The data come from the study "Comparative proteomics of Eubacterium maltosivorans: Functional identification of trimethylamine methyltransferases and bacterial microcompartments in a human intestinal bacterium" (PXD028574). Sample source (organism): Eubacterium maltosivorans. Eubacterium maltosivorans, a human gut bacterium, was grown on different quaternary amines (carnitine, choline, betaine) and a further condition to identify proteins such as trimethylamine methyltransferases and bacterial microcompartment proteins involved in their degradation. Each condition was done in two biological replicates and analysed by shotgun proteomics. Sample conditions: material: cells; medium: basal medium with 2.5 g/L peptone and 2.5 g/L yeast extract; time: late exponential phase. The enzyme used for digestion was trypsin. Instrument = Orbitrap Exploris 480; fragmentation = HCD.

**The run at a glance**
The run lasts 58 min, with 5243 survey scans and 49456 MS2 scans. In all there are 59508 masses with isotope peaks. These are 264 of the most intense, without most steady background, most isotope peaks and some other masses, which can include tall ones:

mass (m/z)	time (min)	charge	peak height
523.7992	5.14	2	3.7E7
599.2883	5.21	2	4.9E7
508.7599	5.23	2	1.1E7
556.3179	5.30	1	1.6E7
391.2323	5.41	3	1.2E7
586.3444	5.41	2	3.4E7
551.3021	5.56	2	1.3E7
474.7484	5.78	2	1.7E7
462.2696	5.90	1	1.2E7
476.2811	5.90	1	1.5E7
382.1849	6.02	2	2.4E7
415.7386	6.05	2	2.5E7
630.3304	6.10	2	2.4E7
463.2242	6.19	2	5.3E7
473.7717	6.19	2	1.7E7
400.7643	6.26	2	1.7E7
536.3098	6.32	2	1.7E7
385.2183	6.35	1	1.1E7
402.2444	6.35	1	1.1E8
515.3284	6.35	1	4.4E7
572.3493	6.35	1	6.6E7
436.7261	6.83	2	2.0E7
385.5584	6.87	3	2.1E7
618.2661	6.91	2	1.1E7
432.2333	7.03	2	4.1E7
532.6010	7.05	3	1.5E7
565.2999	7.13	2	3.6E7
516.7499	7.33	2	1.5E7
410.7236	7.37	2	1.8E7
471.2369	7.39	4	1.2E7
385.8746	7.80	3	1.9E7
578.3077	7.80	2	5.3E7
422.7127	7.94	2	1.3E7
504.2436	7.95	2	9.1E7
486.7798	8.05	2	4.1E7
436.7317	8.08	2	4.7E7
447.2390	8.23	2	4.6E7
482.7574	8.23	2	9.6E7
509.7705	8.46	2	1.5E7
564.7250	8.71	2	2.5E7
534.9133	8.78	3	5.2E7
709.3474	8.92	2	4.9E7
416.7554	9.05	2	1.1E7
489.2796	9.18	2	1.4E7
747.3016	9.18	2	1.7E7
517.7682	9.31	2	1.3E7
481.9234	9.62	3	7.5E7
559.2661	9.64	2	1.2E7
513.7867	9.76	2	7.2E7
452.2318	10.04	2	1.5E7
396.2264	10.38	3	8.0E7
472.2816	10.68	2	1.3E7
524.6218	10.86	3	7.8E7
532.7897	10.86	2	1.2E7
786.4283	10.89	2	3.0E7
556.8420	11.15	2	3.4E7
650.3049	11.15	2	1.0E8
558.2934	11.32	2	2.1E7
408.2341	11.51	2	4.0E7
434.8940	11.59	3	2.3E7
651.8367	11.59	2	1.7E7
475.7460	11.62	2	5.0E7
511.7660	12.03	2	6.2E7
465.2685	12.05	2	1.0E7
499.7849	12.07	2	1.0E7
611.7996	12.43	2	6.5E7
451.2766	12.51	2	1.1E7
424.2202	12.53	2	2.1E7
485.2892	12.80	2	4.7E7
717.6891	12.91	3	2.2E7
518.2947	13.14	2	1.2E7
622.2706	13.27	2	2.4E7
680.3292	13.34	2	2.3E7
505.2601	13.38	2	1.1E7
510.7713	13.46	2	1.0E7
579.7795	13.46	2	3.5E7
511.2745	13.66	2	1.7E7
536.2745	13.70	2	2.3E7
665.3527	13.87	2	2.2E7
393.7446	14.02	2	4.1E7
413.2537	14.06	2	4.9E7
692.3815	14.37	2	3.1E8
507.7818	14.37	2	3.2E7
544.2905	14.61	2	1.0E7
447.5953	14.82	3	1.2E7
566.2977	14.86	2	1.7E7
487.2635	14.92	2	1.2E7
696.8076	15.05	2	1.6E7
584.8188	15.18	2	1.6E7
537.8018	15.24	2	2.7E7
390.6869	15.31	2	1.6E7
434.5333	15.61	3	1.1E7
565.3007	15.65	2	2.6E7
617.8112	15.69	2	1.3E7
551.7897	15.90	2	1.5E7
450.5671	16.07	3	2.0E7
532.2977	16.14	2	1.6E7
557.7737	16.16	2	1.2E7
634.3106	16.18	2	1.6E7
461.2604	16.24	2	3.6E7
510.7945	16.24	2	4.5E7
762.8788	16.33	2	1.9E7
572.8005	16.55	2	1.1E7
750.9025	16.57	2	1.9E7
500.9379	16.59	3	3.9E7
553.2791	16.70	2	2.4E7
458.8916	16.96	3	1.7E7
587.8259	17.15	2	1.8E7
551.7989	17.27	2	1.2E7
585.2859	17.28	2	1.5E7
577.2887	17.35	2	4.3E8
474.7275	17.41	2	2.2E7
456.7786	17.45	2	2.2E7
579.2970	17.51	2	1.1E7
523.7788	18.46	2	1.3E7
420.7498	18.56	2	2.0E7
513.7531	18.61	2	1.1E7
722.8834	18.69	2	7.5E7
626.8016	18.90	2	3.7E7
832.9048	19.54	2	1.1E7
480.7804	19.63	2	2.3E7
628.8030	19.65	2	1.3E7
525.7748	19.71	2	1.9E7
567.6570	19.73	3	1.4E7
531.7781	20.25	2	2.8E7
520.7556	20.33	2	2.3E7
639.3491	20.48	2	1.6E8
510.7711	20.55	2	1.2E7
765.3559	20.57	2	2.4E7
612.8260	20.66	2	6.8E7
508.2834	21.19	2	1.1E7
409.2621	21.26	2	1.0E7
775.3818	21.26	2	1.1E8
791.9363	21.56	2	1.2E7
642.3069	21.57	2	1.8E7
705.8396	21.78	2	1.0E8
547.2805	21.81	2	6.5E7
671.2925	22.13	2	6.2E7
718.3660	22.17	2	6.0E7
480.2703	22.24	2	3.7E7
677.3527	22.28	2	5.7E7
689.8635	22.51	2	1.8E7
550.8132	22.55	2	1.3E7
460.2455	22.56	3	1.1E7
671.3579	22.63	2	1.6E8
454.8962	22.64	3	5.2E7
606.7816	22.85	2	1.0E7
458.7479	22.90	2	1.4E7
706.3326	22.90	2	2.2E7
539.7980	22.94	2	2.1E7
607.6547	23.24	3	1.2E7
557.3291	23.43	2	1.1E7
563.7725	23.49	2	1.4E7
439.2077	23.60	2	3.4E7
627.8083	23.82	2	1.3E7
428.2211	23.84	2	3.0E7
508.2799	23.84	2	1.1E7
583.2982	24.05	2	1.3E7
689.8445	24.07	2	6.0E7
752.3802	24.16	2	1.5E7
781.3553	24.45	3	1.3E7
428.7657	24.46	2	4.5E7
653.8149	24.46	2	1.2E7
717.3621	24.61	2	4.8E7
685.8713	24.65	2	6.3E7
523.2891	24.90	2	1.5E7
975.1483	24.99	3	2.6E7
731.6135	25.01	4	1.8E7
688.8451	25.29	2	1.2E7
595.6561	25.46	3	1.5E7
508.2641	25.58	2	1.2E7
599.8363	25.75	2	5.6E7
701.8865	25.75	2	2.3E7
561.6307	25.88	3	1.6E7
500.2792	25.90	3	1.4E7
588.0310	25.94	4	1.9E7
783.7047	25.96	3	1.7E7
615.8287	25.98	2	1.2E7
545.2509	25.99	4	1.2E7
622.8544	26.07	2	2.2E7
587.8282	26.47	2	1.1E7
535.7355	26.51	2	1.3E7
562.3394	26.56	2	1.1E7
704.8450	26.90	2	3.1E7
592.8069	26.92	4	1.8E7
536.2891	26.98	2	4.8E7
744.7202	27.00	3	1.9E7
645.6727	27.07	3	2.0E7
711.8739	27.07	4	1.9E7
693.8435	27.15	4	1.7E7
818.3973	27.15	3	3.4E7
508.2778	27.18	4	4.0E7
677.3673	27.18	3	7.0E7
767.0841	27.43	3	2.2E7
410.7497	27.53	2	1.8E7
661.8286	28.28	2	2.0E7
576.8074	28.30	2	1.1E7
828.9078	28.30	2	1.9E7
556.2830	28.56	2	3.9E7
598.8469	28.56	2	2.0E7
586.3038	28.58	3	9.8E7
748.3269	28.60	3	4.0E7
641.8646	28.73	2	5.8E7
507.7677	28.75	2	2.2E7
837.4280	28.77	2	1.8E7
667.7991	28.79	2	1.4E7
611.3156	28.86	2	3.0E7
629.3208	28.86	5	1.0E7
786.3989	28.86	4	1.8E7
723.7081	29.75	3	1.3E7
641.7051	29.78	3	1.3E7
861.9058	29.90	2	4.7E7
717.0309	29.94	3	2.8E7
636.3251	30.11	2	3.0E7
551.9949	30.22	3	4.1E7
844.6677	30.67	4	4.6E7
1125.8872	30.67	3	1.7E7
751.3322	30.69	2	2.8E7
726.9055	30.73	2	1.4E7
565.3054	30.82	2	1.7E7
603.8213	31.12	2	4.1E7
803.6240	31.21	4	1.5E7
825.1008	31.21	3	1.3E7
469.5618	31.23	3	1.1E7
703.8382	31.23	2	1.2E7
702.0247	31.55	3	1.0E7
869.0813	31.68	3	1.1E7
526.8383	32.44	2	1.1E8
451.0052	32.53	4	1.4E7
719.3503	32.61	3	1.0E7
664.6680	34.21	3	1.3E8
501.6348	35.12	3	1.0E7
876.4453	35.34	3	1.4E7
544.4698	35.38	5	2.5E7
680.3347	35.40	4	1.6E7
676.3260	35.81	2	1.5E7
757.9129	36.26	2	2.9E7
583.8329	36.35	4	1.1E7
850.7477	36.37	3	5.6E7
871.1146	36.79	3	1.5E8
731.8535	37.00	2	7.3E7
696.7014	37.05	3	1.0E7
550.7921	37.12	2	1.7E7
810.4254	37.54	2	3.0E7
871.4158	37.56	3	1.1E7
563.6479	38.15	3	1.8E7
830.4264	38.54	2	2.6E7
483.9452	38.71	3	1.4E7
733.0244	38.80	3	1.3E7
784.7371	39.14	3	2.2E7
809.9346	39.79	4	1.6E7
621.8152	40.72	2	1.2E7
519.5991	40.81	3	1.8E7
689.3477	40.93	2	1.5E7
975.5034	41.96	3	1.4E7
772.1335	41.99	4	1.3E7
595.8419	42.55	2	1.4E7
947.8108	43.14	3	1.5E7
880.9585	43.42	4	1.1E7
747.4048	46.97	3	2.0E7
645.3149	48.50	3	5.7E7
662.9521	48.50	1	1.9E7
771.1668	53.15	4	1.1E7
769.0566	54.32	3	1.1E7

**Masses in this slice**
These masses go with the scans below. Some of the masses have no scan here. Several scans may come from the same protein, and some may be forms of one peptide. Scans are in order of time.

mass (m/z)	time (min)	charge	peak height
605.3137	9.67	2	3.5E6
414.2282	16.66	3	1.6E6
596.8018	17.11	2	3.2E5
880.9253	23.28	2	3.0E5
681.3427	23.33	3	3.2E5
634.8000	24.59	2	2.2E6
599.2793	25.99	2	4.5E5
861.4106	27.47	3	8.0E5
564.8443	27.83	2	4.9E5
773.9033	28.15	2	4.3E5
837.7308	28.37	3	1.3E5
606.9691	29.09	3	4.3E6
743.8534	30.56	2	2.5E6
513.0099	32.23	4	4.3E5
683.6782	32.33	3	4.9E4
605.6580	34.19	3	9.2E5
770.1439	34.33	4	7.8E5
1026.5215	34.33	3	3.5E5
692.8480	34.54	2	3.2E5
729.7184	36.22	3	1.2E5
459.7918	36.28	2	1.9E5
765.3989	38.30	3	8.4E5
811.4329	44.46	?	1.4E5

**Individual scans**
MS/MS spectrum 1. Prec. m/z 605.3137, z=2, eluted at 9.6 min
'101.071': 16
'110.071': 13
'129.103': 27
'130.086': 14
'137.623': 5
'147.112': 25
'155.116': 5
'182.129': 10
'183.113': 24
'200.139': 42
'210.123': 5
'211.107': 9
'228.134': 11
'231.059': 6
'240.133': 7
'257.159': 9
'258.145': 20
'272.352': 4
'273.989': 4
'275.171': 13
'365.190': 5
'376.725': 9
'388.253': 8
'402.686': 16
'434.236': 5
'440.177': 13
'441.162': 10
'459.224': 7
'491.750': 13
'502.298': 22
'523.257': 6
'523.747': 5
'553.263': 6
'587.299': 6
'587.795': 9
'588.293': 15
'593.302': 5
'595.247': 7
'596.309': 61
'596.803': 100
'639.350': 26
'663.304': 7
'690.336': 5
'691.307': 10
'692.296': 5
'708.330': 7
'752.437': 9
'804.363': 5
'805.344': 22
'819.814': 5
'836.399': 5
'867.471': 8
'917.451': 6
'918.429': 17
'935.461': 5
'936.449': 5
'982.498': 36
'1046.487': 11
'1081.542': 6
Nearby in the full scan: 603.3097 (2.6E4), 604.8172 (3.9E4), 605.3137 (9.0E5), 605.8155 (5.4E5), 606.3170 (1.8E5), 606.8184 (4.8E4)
Peptide: QVDDLHNLQK (prob. 99%)
From: Hydroxylamine reductase (hcp, A0A4V1GLL1)
Ion assignments: a1 101.071 | imm H 110.071 | y1-H2O 129.103 | y1-NH3 130.086 | y1 147.112 | a2 200.139 | b2-H2O 210.123 | b2-NH3 211.107 | b2 228.134 | internal-DD 231.059 | y2-H2O 257.159 | y2-NH3 258.145 | y2 275.171 | internal-LHN 365.190 | y6(2+) 376.725 | y3 388.253 | b7-H2O(2+) 402.686 | y7(2+) 434.236 | b4-H2O 440.177 | b4-NH3 441.162 | b8-H2O(2+) 459.224 | y8(2+) 491.750 | y4 502.298 | b9-H2O(2+) 523.257 | b9-NH3(2+) 523.747 | b5-H2O 553.263 | precursor-H2O(2+) 596.309 | precursor-NH3(2+) 596.803 | y5 639.350 | b6-NH3 691.307 | b6 708.330 | y6 752.437 | b7-H2O 804.363 | b7-NH3 805.344 | y7 867.471 | b8-H2O 917.451 | b8-NH3 918.429 | b8 935.461 | y8 982.498 | b9-NH3 1046.487 | y9 1081.542

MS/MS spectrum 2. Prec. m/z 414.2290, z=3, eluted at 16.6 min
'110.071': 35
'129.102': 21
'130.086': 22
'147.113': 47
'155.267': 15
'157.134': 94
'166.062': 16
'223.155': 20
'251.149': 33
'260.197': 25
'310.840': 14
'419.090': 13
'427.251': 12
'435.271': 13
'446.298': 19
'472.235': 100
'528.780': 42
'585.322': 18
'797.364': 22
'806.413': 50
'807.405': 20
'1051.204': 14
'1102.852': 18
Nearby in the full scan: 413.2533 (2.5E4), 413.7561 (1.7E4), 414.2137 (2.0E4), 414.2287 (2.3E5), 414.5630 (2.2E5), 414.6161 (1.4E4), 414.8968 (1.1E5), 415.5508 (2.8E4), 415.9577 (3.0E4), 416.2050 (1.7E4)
Peptide: ALLHC(pam)DASVLK (prob. 70%); alternatively another sequence or form (prob. 30%)
From: 2-oxoacid:acceptor oxidoreductase subunit alpha (CPZ25_016880, A0A4P9CBB2), if the peptide is right
Ion assignments: imm H 110.071 | y1-H2O 129.102 | y1-NH3 130.086 | y1 147.113 | a2 157.134 | internal-LH-CO 223.155 | internal-LH 251.149 | y2 260.197 | b4 435.271 | y4 446.298 | y8(2+) 472.235 | y9(2+) 528.780 | y10(2+) 585.322 | y7 806.413

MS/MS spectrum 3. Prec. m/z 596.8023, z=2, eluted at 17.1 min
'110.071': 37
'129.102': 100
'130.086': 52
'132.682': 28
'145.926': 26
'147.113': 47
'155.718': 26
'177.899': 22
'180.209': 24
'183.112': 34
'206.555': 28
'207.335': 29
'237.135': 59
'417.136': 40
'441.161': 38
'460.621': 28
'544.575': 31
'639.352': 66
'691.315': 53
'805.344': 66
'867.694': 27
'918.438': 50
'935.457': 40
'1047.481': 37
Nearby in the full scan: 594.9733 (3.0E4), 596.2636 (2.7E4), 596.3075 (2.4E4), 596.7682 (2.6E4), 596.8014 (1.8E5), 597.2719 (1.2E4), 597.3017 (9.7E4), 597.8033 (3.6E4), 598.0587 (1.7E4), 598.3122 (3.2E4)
Against scan 1, the neutral mass is about 17.02 Da lighter. Recurring here: that scan's y1 and y5. Shifted by that mass: scan 1's b6 to 691.315, b8 to 918.438.
Peptide: (pyro)-QVDDLHNLQK (prob. 99%)
From: Hydroxylamine reductase (hcp, A0A4V1GLL1)
Ion assignments: imm H 110.071 | y1-H2O 129.102 | y1-NH3 130.086 | y1 147.113 | a2 183.112 | b4 441.161 | y5 639.352 | b6 691.315 | b7 805.344 | b8 918.438

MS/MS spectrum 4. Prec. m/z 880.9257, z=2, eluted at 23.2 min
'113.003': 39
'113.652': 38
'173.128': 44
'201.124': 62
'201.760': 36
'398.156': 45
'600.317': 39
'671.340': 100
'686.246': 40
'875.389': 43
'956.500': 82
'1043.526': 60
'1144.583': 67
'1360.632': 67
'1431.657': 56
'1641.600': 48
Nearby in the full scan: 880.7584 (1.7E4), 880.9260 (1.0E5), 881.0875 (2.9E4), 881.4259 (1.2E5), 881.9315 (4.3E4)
Peptide: SLEATDTSWVAGEAPAR (prob. 90%)
From: tRNA-specific 2-thiouridylase MnmA (mnmA, A0A4P9C7C0)
Ion assignments: a2 173.128 | b2 201.124 | y6 600.317 | y7 671.340 | y9 956.500 | y10 1043.526 | y11 1144.583 | y13 1360.632

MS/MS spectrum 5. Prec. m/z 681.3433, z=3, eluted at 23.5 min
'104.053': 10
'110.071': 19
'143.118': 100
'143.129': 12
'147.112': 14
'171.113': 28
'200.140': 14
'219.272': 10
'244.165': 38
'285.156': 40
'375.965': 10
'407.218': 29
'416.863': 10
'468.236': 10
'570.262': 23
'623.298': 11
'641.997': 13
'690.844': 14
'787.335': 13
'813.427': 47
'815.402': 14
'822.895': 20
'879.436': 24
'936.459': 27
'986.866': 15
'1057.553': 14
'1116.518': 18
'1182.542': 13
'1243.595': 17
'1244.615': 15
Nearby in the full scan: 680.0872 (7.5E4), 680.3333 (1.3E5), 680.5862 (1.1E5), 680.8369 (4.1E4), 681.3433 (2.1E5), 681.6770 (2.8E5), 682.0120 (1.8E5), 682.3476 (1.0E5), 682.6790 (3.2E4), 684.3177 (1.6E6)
Peptide: GINIYTHGEMLPTHAYPK (prob. 99%)
From: Hydroxylamine reductase (hcp, A0A4V1GLL1)
Ion assignments: imm M 104.053 | imm H 110.071 | a2 143.118 | y1 147.112 | b2 171.113 | y2 244.165 | b3 285.156 | y7(2+) 407.218 | y12(2+) 690.844 | y7 813.427 | y14(2+) 822.895 | y15(2+) 879.436 | y16(2+) 936.459 | y9 1057.553 | b10 1116.518

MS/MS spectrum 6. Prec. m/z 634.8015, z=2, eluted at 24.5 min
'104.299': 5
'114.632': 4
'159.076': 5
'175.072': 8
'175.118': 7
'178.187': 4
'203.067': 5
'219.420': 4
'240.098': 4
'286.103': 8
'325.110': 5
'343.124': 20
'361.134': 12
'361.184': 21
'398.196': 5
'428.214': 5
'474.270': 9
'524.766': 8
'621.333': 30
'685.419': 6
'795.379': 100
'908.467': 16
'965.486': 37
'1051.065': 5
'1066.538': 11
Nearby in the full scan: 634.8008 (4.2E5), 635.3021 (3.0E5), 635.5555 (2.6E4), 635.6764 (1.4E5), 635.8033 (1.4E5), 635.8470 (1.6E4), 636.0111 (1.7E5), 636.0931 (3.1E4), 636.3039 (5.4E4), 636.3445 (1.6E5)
Peptide: DSTGIC(pam)FIGER (prob. 90%)
From: tRNA-specific 2-thiouridylase MnmA (mnmA, A0A4P9C7C0)
Ion assignments: internal-TG 159.076 | a2 175.072 | y1 175.118 | b2 203.067 | b3-H2O 286.103 | b4-H2O 343.124 | b4 361.134 | y3 361.184 | y6(2+) 398.196 | y4 474.270 | y9-H2O(2+) 524.766 | y5 621.333 | y6 795.379 | y7 908.467 | y8 965.486 | y9 1066.538

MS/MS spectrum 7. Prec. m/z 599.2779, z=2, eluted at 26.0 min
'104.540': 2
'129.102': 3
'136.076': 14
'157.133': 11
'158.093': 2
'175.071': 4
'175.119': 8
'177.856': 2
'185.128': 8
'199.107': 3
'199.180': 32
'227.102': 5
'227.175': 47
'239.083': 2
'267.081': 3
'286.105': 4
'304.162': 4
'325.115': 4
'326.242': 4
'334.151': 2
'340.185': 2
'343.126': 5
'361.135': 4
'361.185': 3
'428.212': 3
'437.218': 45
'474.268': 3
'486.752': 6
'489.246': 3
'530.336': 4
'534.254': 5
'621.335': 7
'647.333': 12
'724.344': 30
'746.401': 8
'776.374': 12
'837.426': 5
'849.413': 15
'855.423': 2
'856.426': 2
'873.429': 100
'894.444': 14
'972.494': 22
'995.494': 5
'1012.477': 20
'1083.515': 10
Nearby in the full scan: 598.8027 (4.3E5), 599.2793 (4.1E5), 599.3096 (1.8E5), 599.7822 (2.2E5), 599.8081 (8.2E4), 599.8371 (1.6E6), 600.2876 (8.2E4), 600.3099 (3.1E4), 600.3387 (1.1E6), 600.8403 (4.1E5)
Compared with scan 6, this peptide measures about 71.05 Da lighter. Shared peaks include scan 6's b4, y1, y3, y4 and y5. Shifted by that mass: scan 6's y6 to 724.344, y7 to 837.426, y8 to 894.444, y9 to 995.494.
Peptide: DSTGICFIGER (prob. 90%)
From: tRNA-specific 2-thiouridylase MnmA (mnmA, A0A4P9C7C0)
Ion assignments: y1-NH3 158.093 | a2 175.071 | y1 175.119 | b3-H2O 286.105 | y2 304.162 | b4-H2O 343.126 | b4 361.135 | y3 361.185 | y4 474.268 | y9-H2O(2+) 489.246 | y5 621.335 | y6 724.344 | y7 837.426 | y8 894.444 | y9 995.494
Probably mixed in: LIVPELTEER/2 at m/z 599.84, with b2 227.175 | b3 326.242 | y4 534.254 | y5 647.333 | y6 776.374 | y7 873.429 | y8 972.494

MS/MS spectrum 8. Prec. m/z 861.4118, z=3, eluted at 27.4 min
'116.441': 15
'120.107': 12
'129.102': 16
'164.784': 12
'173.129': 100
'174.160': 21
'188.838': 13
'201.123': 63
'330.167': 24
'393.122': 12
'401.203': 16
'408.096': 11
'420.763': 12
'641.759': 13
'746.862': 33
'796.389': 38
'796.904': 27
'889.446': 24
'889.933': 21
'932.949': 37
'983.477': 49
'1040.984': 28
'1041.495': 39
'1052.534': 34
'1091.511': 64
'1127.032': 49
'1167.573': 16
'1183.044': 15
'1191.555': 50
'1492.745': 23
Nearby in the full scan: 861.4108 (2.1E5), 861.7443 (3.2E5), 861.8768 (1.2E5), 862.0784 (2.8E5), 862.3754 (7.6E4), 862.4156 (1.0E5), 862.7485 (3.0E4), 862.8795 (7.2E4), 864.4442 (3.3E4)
Peptide: SLEATDTSWVAGEAPAREFAC(pam)TAK (prob. 30%); alternatively another sequence or form (prob. 70%)
From: tRNA-specific 2-thiouridylase MnmA (mnmA, A0A4P9C7C0), if the peptide is right
Ion assignments: y1-H2O 129.102 | a2 173.129 | b2 201.123 | b3 330.167 | b4 401.203 | y14(2+) 746.862 | y15(2+) 796.389 | y16(2+) 889.446 | y17(2+) 932.949 | y18(2+) 983.477 | y19(2+) 1040.984 | y19(2+) M+1 1041.495 | y20(2+) 1091.511 | y21(2+) 1127.032 | b22(2+) 1183.044 | y22(2+) 1191.555 | y14 1492.745

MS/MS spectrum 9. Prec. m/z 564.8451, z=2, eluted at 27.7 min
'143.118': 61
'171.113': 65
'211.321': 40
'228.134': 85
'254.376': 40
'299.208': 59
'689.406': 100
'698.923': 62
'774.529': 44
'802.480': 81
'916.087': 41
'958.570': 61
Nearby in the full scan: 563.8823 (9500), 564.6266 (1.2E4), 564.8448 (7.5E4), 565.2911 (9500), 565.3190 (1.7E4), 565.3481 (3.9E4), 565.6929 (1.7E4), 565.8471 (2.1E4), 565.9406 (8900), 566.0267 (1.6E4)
Peptide: VAGVIAMGAVLK (prob. 90%)
From: 2-oxoacid:acceptor oxidoreductase subunit alpha (CPZ25_016880, A0A4P9CBB2)
Ion assignments: a2 143.118 | b2 171.113 | b3 228.134 | y7 689.406 | y8 802.480 | y10 958.570

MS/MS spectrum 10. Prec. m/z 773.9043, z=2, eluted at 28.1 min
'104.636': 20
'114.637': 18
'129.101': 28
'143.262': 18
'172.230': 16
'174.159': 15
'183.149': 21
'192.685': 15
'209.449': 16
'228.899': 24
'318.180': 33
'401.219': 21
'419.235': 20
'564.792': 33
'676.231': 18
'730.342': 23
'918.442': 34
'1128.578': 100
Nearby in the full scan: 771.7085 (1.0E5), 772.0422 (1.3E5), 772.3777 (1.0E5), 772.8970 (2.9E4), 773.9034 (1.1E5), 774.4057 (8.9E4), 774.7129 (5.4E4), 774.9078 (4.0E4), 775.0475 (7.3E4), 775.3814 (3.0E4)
Peptide: FGLTPISTPEEDLK (prob. 60%); alternatively another sequence or form (prob. 40%)
From: Hydroxylamine reductase (hcp, A0A4V1GLL1), if the peptide is right
Ion assignments: y1-H2O 129.101 | b3 318.180 | b4-H2O 401.219 | y10(2+) 564.792 | y8 918.442 | y10 1128.578

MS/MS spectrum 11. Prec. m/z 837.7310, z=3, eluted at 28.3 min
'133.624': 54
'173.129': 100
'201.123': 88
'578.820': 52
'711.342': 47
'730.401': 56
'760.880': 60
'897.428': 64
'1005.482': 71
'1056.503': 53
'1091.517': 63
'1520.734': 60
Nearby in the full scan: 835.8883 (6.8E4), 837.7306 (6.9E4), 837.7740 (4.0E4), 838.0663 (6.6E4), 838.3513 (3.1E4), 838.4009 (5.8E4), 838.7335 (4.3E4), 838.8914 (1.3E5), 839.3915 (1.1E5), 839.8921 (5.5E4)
Peptide: SLEATDTSWVAGEAPAREFACTAK (prob. 90%)
From: tRNA-specific 2-thiouridylase MnmA (mnmA, A0A4P9C7C0)
Ion assignments: a2 173.129 | b2 201.123 | y14(2+) 711.342 | y15(2+) 760.880 | y17(2+) 897.428 | y19(2+) 1005.482 | y21(2+) 1091.517 | y15 1520.734

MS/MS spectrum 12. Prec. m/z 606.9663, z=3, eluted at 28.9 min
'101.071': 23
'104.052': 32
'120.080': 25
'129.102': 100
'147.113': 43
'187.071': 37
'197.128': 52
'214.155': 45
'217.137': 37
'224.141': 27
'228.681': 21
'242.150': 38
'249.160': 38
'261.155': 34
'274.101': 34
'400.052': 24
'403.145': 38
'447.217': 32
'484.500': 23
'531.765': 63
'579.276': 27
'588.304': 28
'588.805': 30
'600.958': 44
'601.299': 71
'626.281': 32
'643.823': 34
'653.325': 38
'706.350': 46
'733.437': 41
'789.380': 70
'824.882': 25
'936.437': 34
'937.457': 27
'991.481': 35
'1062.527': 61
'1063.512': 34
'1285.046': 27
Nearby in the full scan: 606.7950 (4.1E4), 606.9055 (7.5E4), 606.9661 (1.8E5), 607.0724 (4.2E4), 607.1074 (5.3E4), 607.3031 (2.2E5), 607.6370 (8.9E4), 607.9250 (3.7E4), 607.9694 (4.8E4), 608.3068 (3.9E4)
Peptide: QLSGEEIADAVMKGENK (prob. 99%)
From: 2-oxoacid:acceptor oxidoreductase subunit alpha (CPZ25_016880, A0A4P9CBB2)
Ion assignments: a1 101.071 | imm M 104.052 | y1-H2O 129.102 | y1 147.113 | internal-GE 187.071 | a2 214.155 | b2-H2O 224.141 | b2 242.150 | y2 261.155 | internal-SGE 274.101 | internal-SGEE 403.145 | y4 447.217 | y10(2+) 531.765 | y11(2+) 588.304 | y11(2+) M+1 588.805 | precursor-H2O(3+) 600.958 | precursor-NH3(3+) 601.299 | b6-H2O 626.281 | y12-H2O(2+) 643.823 | y6 706.350 | y15(2+) 789.380 | y9 991.481 | y10 1062.527

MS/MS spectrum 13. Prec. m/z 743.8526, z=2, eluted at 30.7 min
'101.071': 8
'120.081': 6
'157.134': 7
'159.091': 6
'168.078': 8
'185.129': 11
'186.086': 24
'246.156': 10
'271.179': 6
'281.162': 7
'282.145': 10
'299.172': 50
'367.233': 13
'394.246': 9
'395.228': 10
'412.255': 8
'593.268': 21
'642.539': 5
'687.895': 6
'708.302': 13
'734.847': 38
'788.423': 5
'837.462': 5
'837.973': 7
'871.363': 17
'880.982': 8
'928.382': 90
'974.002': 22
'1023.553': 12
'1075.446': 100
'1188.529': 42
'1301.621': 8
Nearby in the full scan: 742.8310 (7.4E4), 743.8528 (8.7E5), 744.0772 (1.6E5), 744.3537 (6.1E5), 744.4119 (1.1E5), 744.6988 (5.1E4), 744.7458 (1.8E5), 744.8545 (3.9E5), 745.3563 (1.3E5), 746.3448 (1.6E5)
Peptide: QGLLFGYDSMEAR (prob. 99%)
From: 2-oxoacid:acceptor oxidoreductase subunit alpha (CPZ25_016880, A0A4P9CBB2)
Ion assignments: a1 101.071 | imm F 120.081 | b2-H2O 168.078 | b2 186.086 | y2 246.156 | a3 271.179 | b3-H2O 281.162 | b3-NH3 282.145 | b3 299.172 | b4-H2O 394.246 | b4-NH3 395.228 | b4 412.255 | y5 593.268 | y6 708.302 | precursor-H2O(2+) 734.847 | y7 871.363 | y8 928.382 | y9 1075.446 | y10 1188.529 | y11 1301.621

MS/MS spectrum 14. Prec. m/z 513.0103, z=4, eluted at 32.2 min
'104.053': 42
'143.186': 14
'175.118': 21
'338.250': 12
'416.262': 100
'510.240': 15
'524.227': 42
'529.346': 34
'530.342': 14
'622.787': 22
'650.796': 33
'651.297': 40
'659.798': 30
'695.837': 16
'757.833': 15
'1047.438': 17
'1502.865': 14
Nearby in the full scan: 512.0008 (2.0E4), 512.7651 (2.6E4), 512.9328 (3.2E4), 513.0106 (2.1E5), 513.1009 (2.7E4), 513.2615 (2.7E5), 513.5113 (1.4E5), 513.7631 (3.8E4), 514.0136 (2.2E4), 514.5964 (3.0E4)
Peptide: DHTAHLQDELTGAMIGLAR (prob. 90%)
From: Hydroxylamine reductase (hcp, A0A4V1GLL1)
Ion assignments: imm M 104.053 | y1 175.118 | y4 416.262 | b9(2+) 524.227 | y5 529.346 | b11-NH3(2+) 622.787 | b12-H2O(2+) 650.796 | b12-NH3(2+) 651.297 | b12(2+) 659.798 | b9 1047.438

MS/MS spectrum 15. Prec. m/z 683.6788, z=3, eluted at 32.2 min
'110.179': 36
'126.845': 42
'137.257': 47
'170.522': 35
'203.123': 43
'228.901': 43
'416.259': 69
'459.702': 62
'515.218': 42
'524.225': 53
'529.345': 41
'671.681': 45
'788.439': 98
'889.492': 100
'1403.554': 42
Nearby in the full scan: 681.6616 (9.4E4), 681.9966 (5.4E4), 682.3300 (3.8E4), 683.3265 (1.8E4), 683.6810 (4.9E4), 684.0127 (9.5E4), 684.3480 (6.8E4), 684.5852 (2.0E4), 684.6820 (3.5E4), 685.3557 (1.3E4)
Same neutral mass as scan 14, at another charge and at about the same time. Recurring here: scan 14's b9(2+), y4 and y5.
Peptide: DHTAHLQDELTGAMIGLAR (prob. 90%)
From: Hydroxylamine reductase (hcp, A0A4V1GLL1)
Ion assignments: y4 416.259 | b8(2+) 459.702 | b9-H2O(2+) 515.218 | b9(2+) 524.225 | y5 529.345 | y8 788.439 | y9 889.492

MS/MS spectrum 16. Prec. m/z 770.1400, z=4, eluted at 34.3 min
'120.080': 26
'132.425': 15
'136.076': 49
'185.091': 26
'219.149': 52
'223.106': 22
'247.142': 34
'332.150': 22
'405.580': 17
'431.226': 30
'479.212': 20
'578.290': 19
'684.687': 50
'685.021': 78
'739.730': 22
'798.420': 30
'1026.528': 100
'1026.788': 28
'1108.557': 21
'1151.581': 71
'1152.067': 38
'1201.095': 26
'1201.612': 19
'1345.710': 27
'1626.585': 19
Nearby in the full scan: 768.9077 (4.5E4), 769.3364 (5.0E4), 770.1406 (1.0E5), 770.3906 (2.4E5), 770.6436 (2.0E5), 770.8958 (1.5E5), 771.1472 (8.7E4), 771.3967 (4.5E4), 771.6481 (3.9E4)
Peptide: VFTTEVVSYPEMVHIGPDKDFTPVIEK (prob. 90%)
From: Hydroxylamine reductase (hcp, A0A4V1GLL1)
Ion assignments: imm F 120.080 | imm Y 136.076 | a2 219.149 | b2 247.142 | b4-H2O 431.226 | internal-FTTE 479.212 | b5 578.290 | y18(3+) 684.687 | y18(3+) M+1 685.021 | y14(2+) 798.420 | b9 1026.528 | y20(2+) 1151.581 | y21(2+) 1201.095 | y12 1345.710

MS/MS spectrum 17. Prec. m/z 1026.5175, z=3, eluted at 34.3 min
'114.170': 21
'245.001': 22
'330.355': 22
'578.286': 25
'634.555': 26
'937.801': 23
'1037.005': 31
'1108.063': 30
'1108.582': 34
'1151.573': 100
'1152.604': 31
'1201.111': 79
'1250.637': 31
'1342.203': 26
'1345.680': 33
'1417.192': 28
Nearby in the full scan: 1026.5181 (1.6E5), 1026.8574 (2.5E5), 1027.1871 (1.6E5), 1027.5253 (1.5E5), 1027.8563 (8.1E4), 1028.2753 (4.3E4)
Same neutral mass as scan 16, in a different charge state and at about the same time. Shared peaks include scan 16's b5, y12, y20(2+) and y21(2+).
Peptide: VFTTEVVSYPEMVHIGPDKDFTPVIEK (prob. 60%); alternatively another sequence or form (prob. 40%)
From: Hydroxylamine reductase (hcp, A0A4V1GLL1), if the peptide is right
Ion assignments: b5 578.286 | y19(2+) 1108.063 | y20(2+) 1151.573 | y21(2+) 1201.111 | y22(2+) 1250.637 | y12 1345.680

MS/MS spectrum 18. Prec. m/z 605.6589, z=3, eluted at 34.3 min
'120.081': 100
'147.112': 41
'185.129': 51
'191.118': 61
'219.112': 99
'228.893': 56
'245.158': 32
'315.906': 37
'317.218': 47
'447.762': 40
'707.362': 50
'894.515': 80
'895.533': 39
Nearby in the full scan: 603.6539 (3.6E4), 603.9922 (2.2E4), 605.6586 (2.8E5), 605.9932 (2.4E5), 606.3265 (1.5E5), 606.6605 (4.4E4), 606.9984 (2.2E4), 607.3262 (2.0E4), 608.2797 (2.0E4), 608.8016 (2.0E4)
Peptide: FAIAAGAGDFPHMVIAVK (prob. 60%); alternatively another sequence or form (prob. 40%)
From: 2-oxoacid:acceptor oxidoreductase subunit alpha (CPZ25_016880, A0A4P9CBB2), if the peptide is right
Ion assignments: imm F 120.081 | y1 147.112 | internal-AI 185.129 | a2 191.118 | b2 219.112 | y3 317.218 | y8(2+) 447.762 | y8 894.515

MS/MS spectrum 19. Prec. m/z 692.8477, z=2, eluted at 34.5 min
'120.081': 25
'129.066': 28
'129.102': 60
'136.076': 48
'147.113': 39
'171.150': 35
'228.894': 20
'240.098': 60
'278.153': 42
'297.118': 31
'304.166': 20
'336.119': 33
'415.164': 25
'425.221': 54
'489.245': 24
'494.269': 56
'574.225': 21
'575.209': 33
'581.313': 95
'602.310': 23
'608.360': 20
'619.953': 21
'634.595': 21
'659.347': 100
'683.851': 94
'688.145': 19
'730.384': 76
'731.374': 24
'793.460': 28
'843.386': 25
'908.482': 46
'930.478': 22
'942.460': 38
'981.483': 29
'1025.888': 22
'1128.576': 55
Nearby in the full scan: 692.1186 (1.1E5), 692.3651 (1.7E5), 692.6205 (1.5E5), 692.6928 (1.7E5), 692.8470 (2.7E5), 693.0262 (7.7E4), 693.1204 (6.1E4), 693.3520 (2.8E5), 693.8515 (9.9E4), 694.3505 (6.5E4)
Peptide: QQGYDVIGVFMK (prob. 99%)
From: tRNA-specific 2-thiouridylase MnmA (mnmA, A0A4P9C7C0)
Ion assignments: imm F 120.081 | y1-H2O 129.102 | imm Y 136.076 | y1 147.113 | b2-NH3 240.098 | y2 278.153 | b3-NH3 297.118 | internal-GVF 304.166 | internal-GYD 336.119 | y3 425.221 | b5-H2O 574.225 | b5-NH3 575.209 | y5 581.313 | precursor-H2O(2+) 683.851 | y7 793.460 | y8 908.482 | b9-H2O 942.460 | y10 1128.576

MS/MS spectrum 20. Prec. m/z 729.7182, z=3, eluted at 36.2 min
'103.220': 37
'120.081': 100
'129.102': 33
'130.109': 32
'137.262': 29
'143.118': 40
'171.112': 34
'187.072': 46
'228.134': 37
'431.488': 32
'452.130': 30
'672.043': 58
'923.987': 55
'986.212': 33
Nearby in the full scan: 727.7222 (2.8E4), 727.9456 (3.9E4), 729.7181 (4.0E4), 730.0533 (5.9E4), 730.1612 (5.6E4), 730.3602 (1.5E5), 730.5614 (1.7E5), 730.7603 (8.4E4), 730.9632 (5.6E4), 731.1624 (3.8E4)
Peptide: GLGIGGQGTGEPWFVVEKDLK (prob. 60%); alternatively another sequence or form (prob. 40%)
From: tRNA-specific 2-thiouridylase MnmA (mnmA, A0A4P9C7C0), if the peptide is right
Ion assignments: imm F 120.081 | y1-H2O 129.102 | a2 143.118 | b2 171.112 | internal-GE 187.072 | b3 228.134 | y17(2+) 923.987

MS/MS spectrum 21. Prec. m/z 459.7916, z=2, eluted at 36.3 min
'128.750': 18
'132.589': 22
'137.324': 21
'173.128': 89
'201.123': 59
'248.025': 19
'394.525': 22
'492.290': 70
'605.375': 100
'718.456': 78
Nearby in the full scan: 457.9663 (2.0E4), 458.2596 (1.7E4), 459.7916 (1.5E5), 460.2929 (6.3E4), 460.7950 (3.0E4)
Peptide: SLILFGLR (prob. 90%)
From: Hydroxylamine reductase (hcp, A0A4V1GLL1)
Ion assignments: a2 173.128 | b2 201.123 | y4 492.290 | y5 605.375 | y6 718.456

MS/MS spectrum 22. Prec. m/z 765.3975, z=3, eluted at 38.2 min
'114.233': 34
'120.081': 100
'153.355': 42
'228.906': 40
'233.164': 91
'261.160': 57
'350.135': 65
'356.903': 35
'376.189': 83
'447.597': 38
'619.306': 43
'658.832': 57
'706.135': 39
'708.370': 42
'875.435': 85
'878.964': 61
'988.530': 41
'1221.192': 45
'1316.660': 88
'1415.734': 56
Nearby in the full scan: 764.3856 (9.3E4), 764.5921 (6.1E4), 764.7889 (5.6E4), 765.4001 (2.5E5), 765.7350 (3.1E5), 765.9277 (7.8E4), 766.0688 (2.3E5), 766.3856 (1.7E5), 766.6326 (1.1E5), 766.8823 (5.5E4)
Peptide: FLDYALGVVGGDVLATGHYAQK (prob. 90%)
From: tRNA-specific 2-thiouridylase MnmA (mnmA, A0A4P9C7C0)
Ion assignments: imm F 120.081 | a2 233.164 | b2 261.160 | internal-DYA 350.135 | b3 376.189 | y13(2+) 658.832 | y14(2+) 708.370 | y8 875.435 | y9 988.530 | y13 1316.660 | y14 1415.734

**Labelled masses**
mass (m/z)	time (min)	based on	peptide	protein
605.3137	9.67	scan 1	QVDDLHNLQK	hcp
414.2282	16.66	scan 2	ALLHC(pam)DASVLK (uncertain)	2-oxoacid:acceptor oxidoreductase subunit alpha (A0A4P9CBB2), if the peptide is right
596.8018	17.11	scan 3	(pyro)-QVDDLHNLQK	hcp
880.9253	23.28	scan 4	SLEATDTSWVAGEAPAR	mnmA
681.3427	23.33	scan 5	GINIYTHGEMLPTHAYPK	hcp
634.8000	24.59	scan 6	DSTGIC(pam)FIGER	mnmA
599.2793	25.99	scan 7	DSTGICFIGER	mnmA
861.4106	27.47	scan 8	SLEATDTSWVAGEAPAREFAC(pam)TAK (only a guess)	mnmA, if the peptide is right
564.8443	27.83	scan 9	VAGVIAMGAVLK	2-oxoacid:acceptor oxidoreductase subunit alpha (A0A4P9CBB2)
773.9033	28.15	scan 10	FGLTPISTPEEDLK (uncertain)	hcp, if the peptide is right
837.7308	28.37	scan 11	SLEATDTSWVAGEAPAREFACTAK	mnmA
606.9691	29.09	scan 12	QLSGEEIADAVMKGENK	2-oxoacid:acceptor oxidoreductase subunit alpha (A0A4P9CBB2)
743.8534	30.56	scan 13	QGLLFGYDSMEAR	2-oxoacid:acceptor oxidoreductase subunit alpha (A0A4P9CBB2)
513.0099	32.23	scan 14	DHTAHLQDELTGAMIGLAR	hcp
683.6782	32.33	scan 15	DHTAHLQDELTGAMIGLAR	hcp
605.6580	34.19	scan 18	FAIAAGAGDFPHMVIAVK (uncertain)	2-oxoacid:acceptor oxidoreductase subunit alpha (A0A4P9CBB2), if the peptide is right
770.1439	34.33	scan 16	VFTTEVVSYPEMVHIGPDKDFTPVIEK	hcp
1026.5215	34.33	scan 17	VFTTEVVSYPEMVHIGPDKDFTPVIEK (uncertain)	hcp, if the peptide is right
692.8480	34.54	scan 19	QQGYDVIGVFMK	mnmA
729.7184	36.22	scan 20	GLGIGGQGTGEPWFVVEKDLK (uncertain)	mnmA, if the peptide is right
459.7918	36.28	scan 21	SLILFGLR	hcp
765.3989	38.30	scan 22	FLDYALGVVGGDVLATGHYAQK	mnmA
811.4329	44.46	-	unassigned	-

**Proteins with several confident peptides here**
- Scans 1, 3, 5, 14, 15, 16 and 21: 5 peptides of Hydroxylamine reductase (hcp, A0A4V1GLL1). These scans cover residues 28-46, 83-92, 118-125, 229-246 and 293-319 of its 520 residues. Scans 10 and 17 may belong here too.
- Scans 4, 6, 7, 11, 19 and 22: 5 peptides of tRNA-specific 2-thiouridylase MnmA (mnmA, A0A4P9C7C0). These scans cover residues 22-33, 106-127, 189-199 and 279-302 of its 359 residues. Scans 8 and 20 may belong here too.
- Scans 9, 12 and 13: 3 peptides of 2-oxoacid:acceptor oxidoreductase subunit alpha (CPZ25_016880, A0A4P9CBB2). These scans cover residues 119-130, 157-169 and 541-557 of its 557 residues. Scans 2 and 18 may belong here too.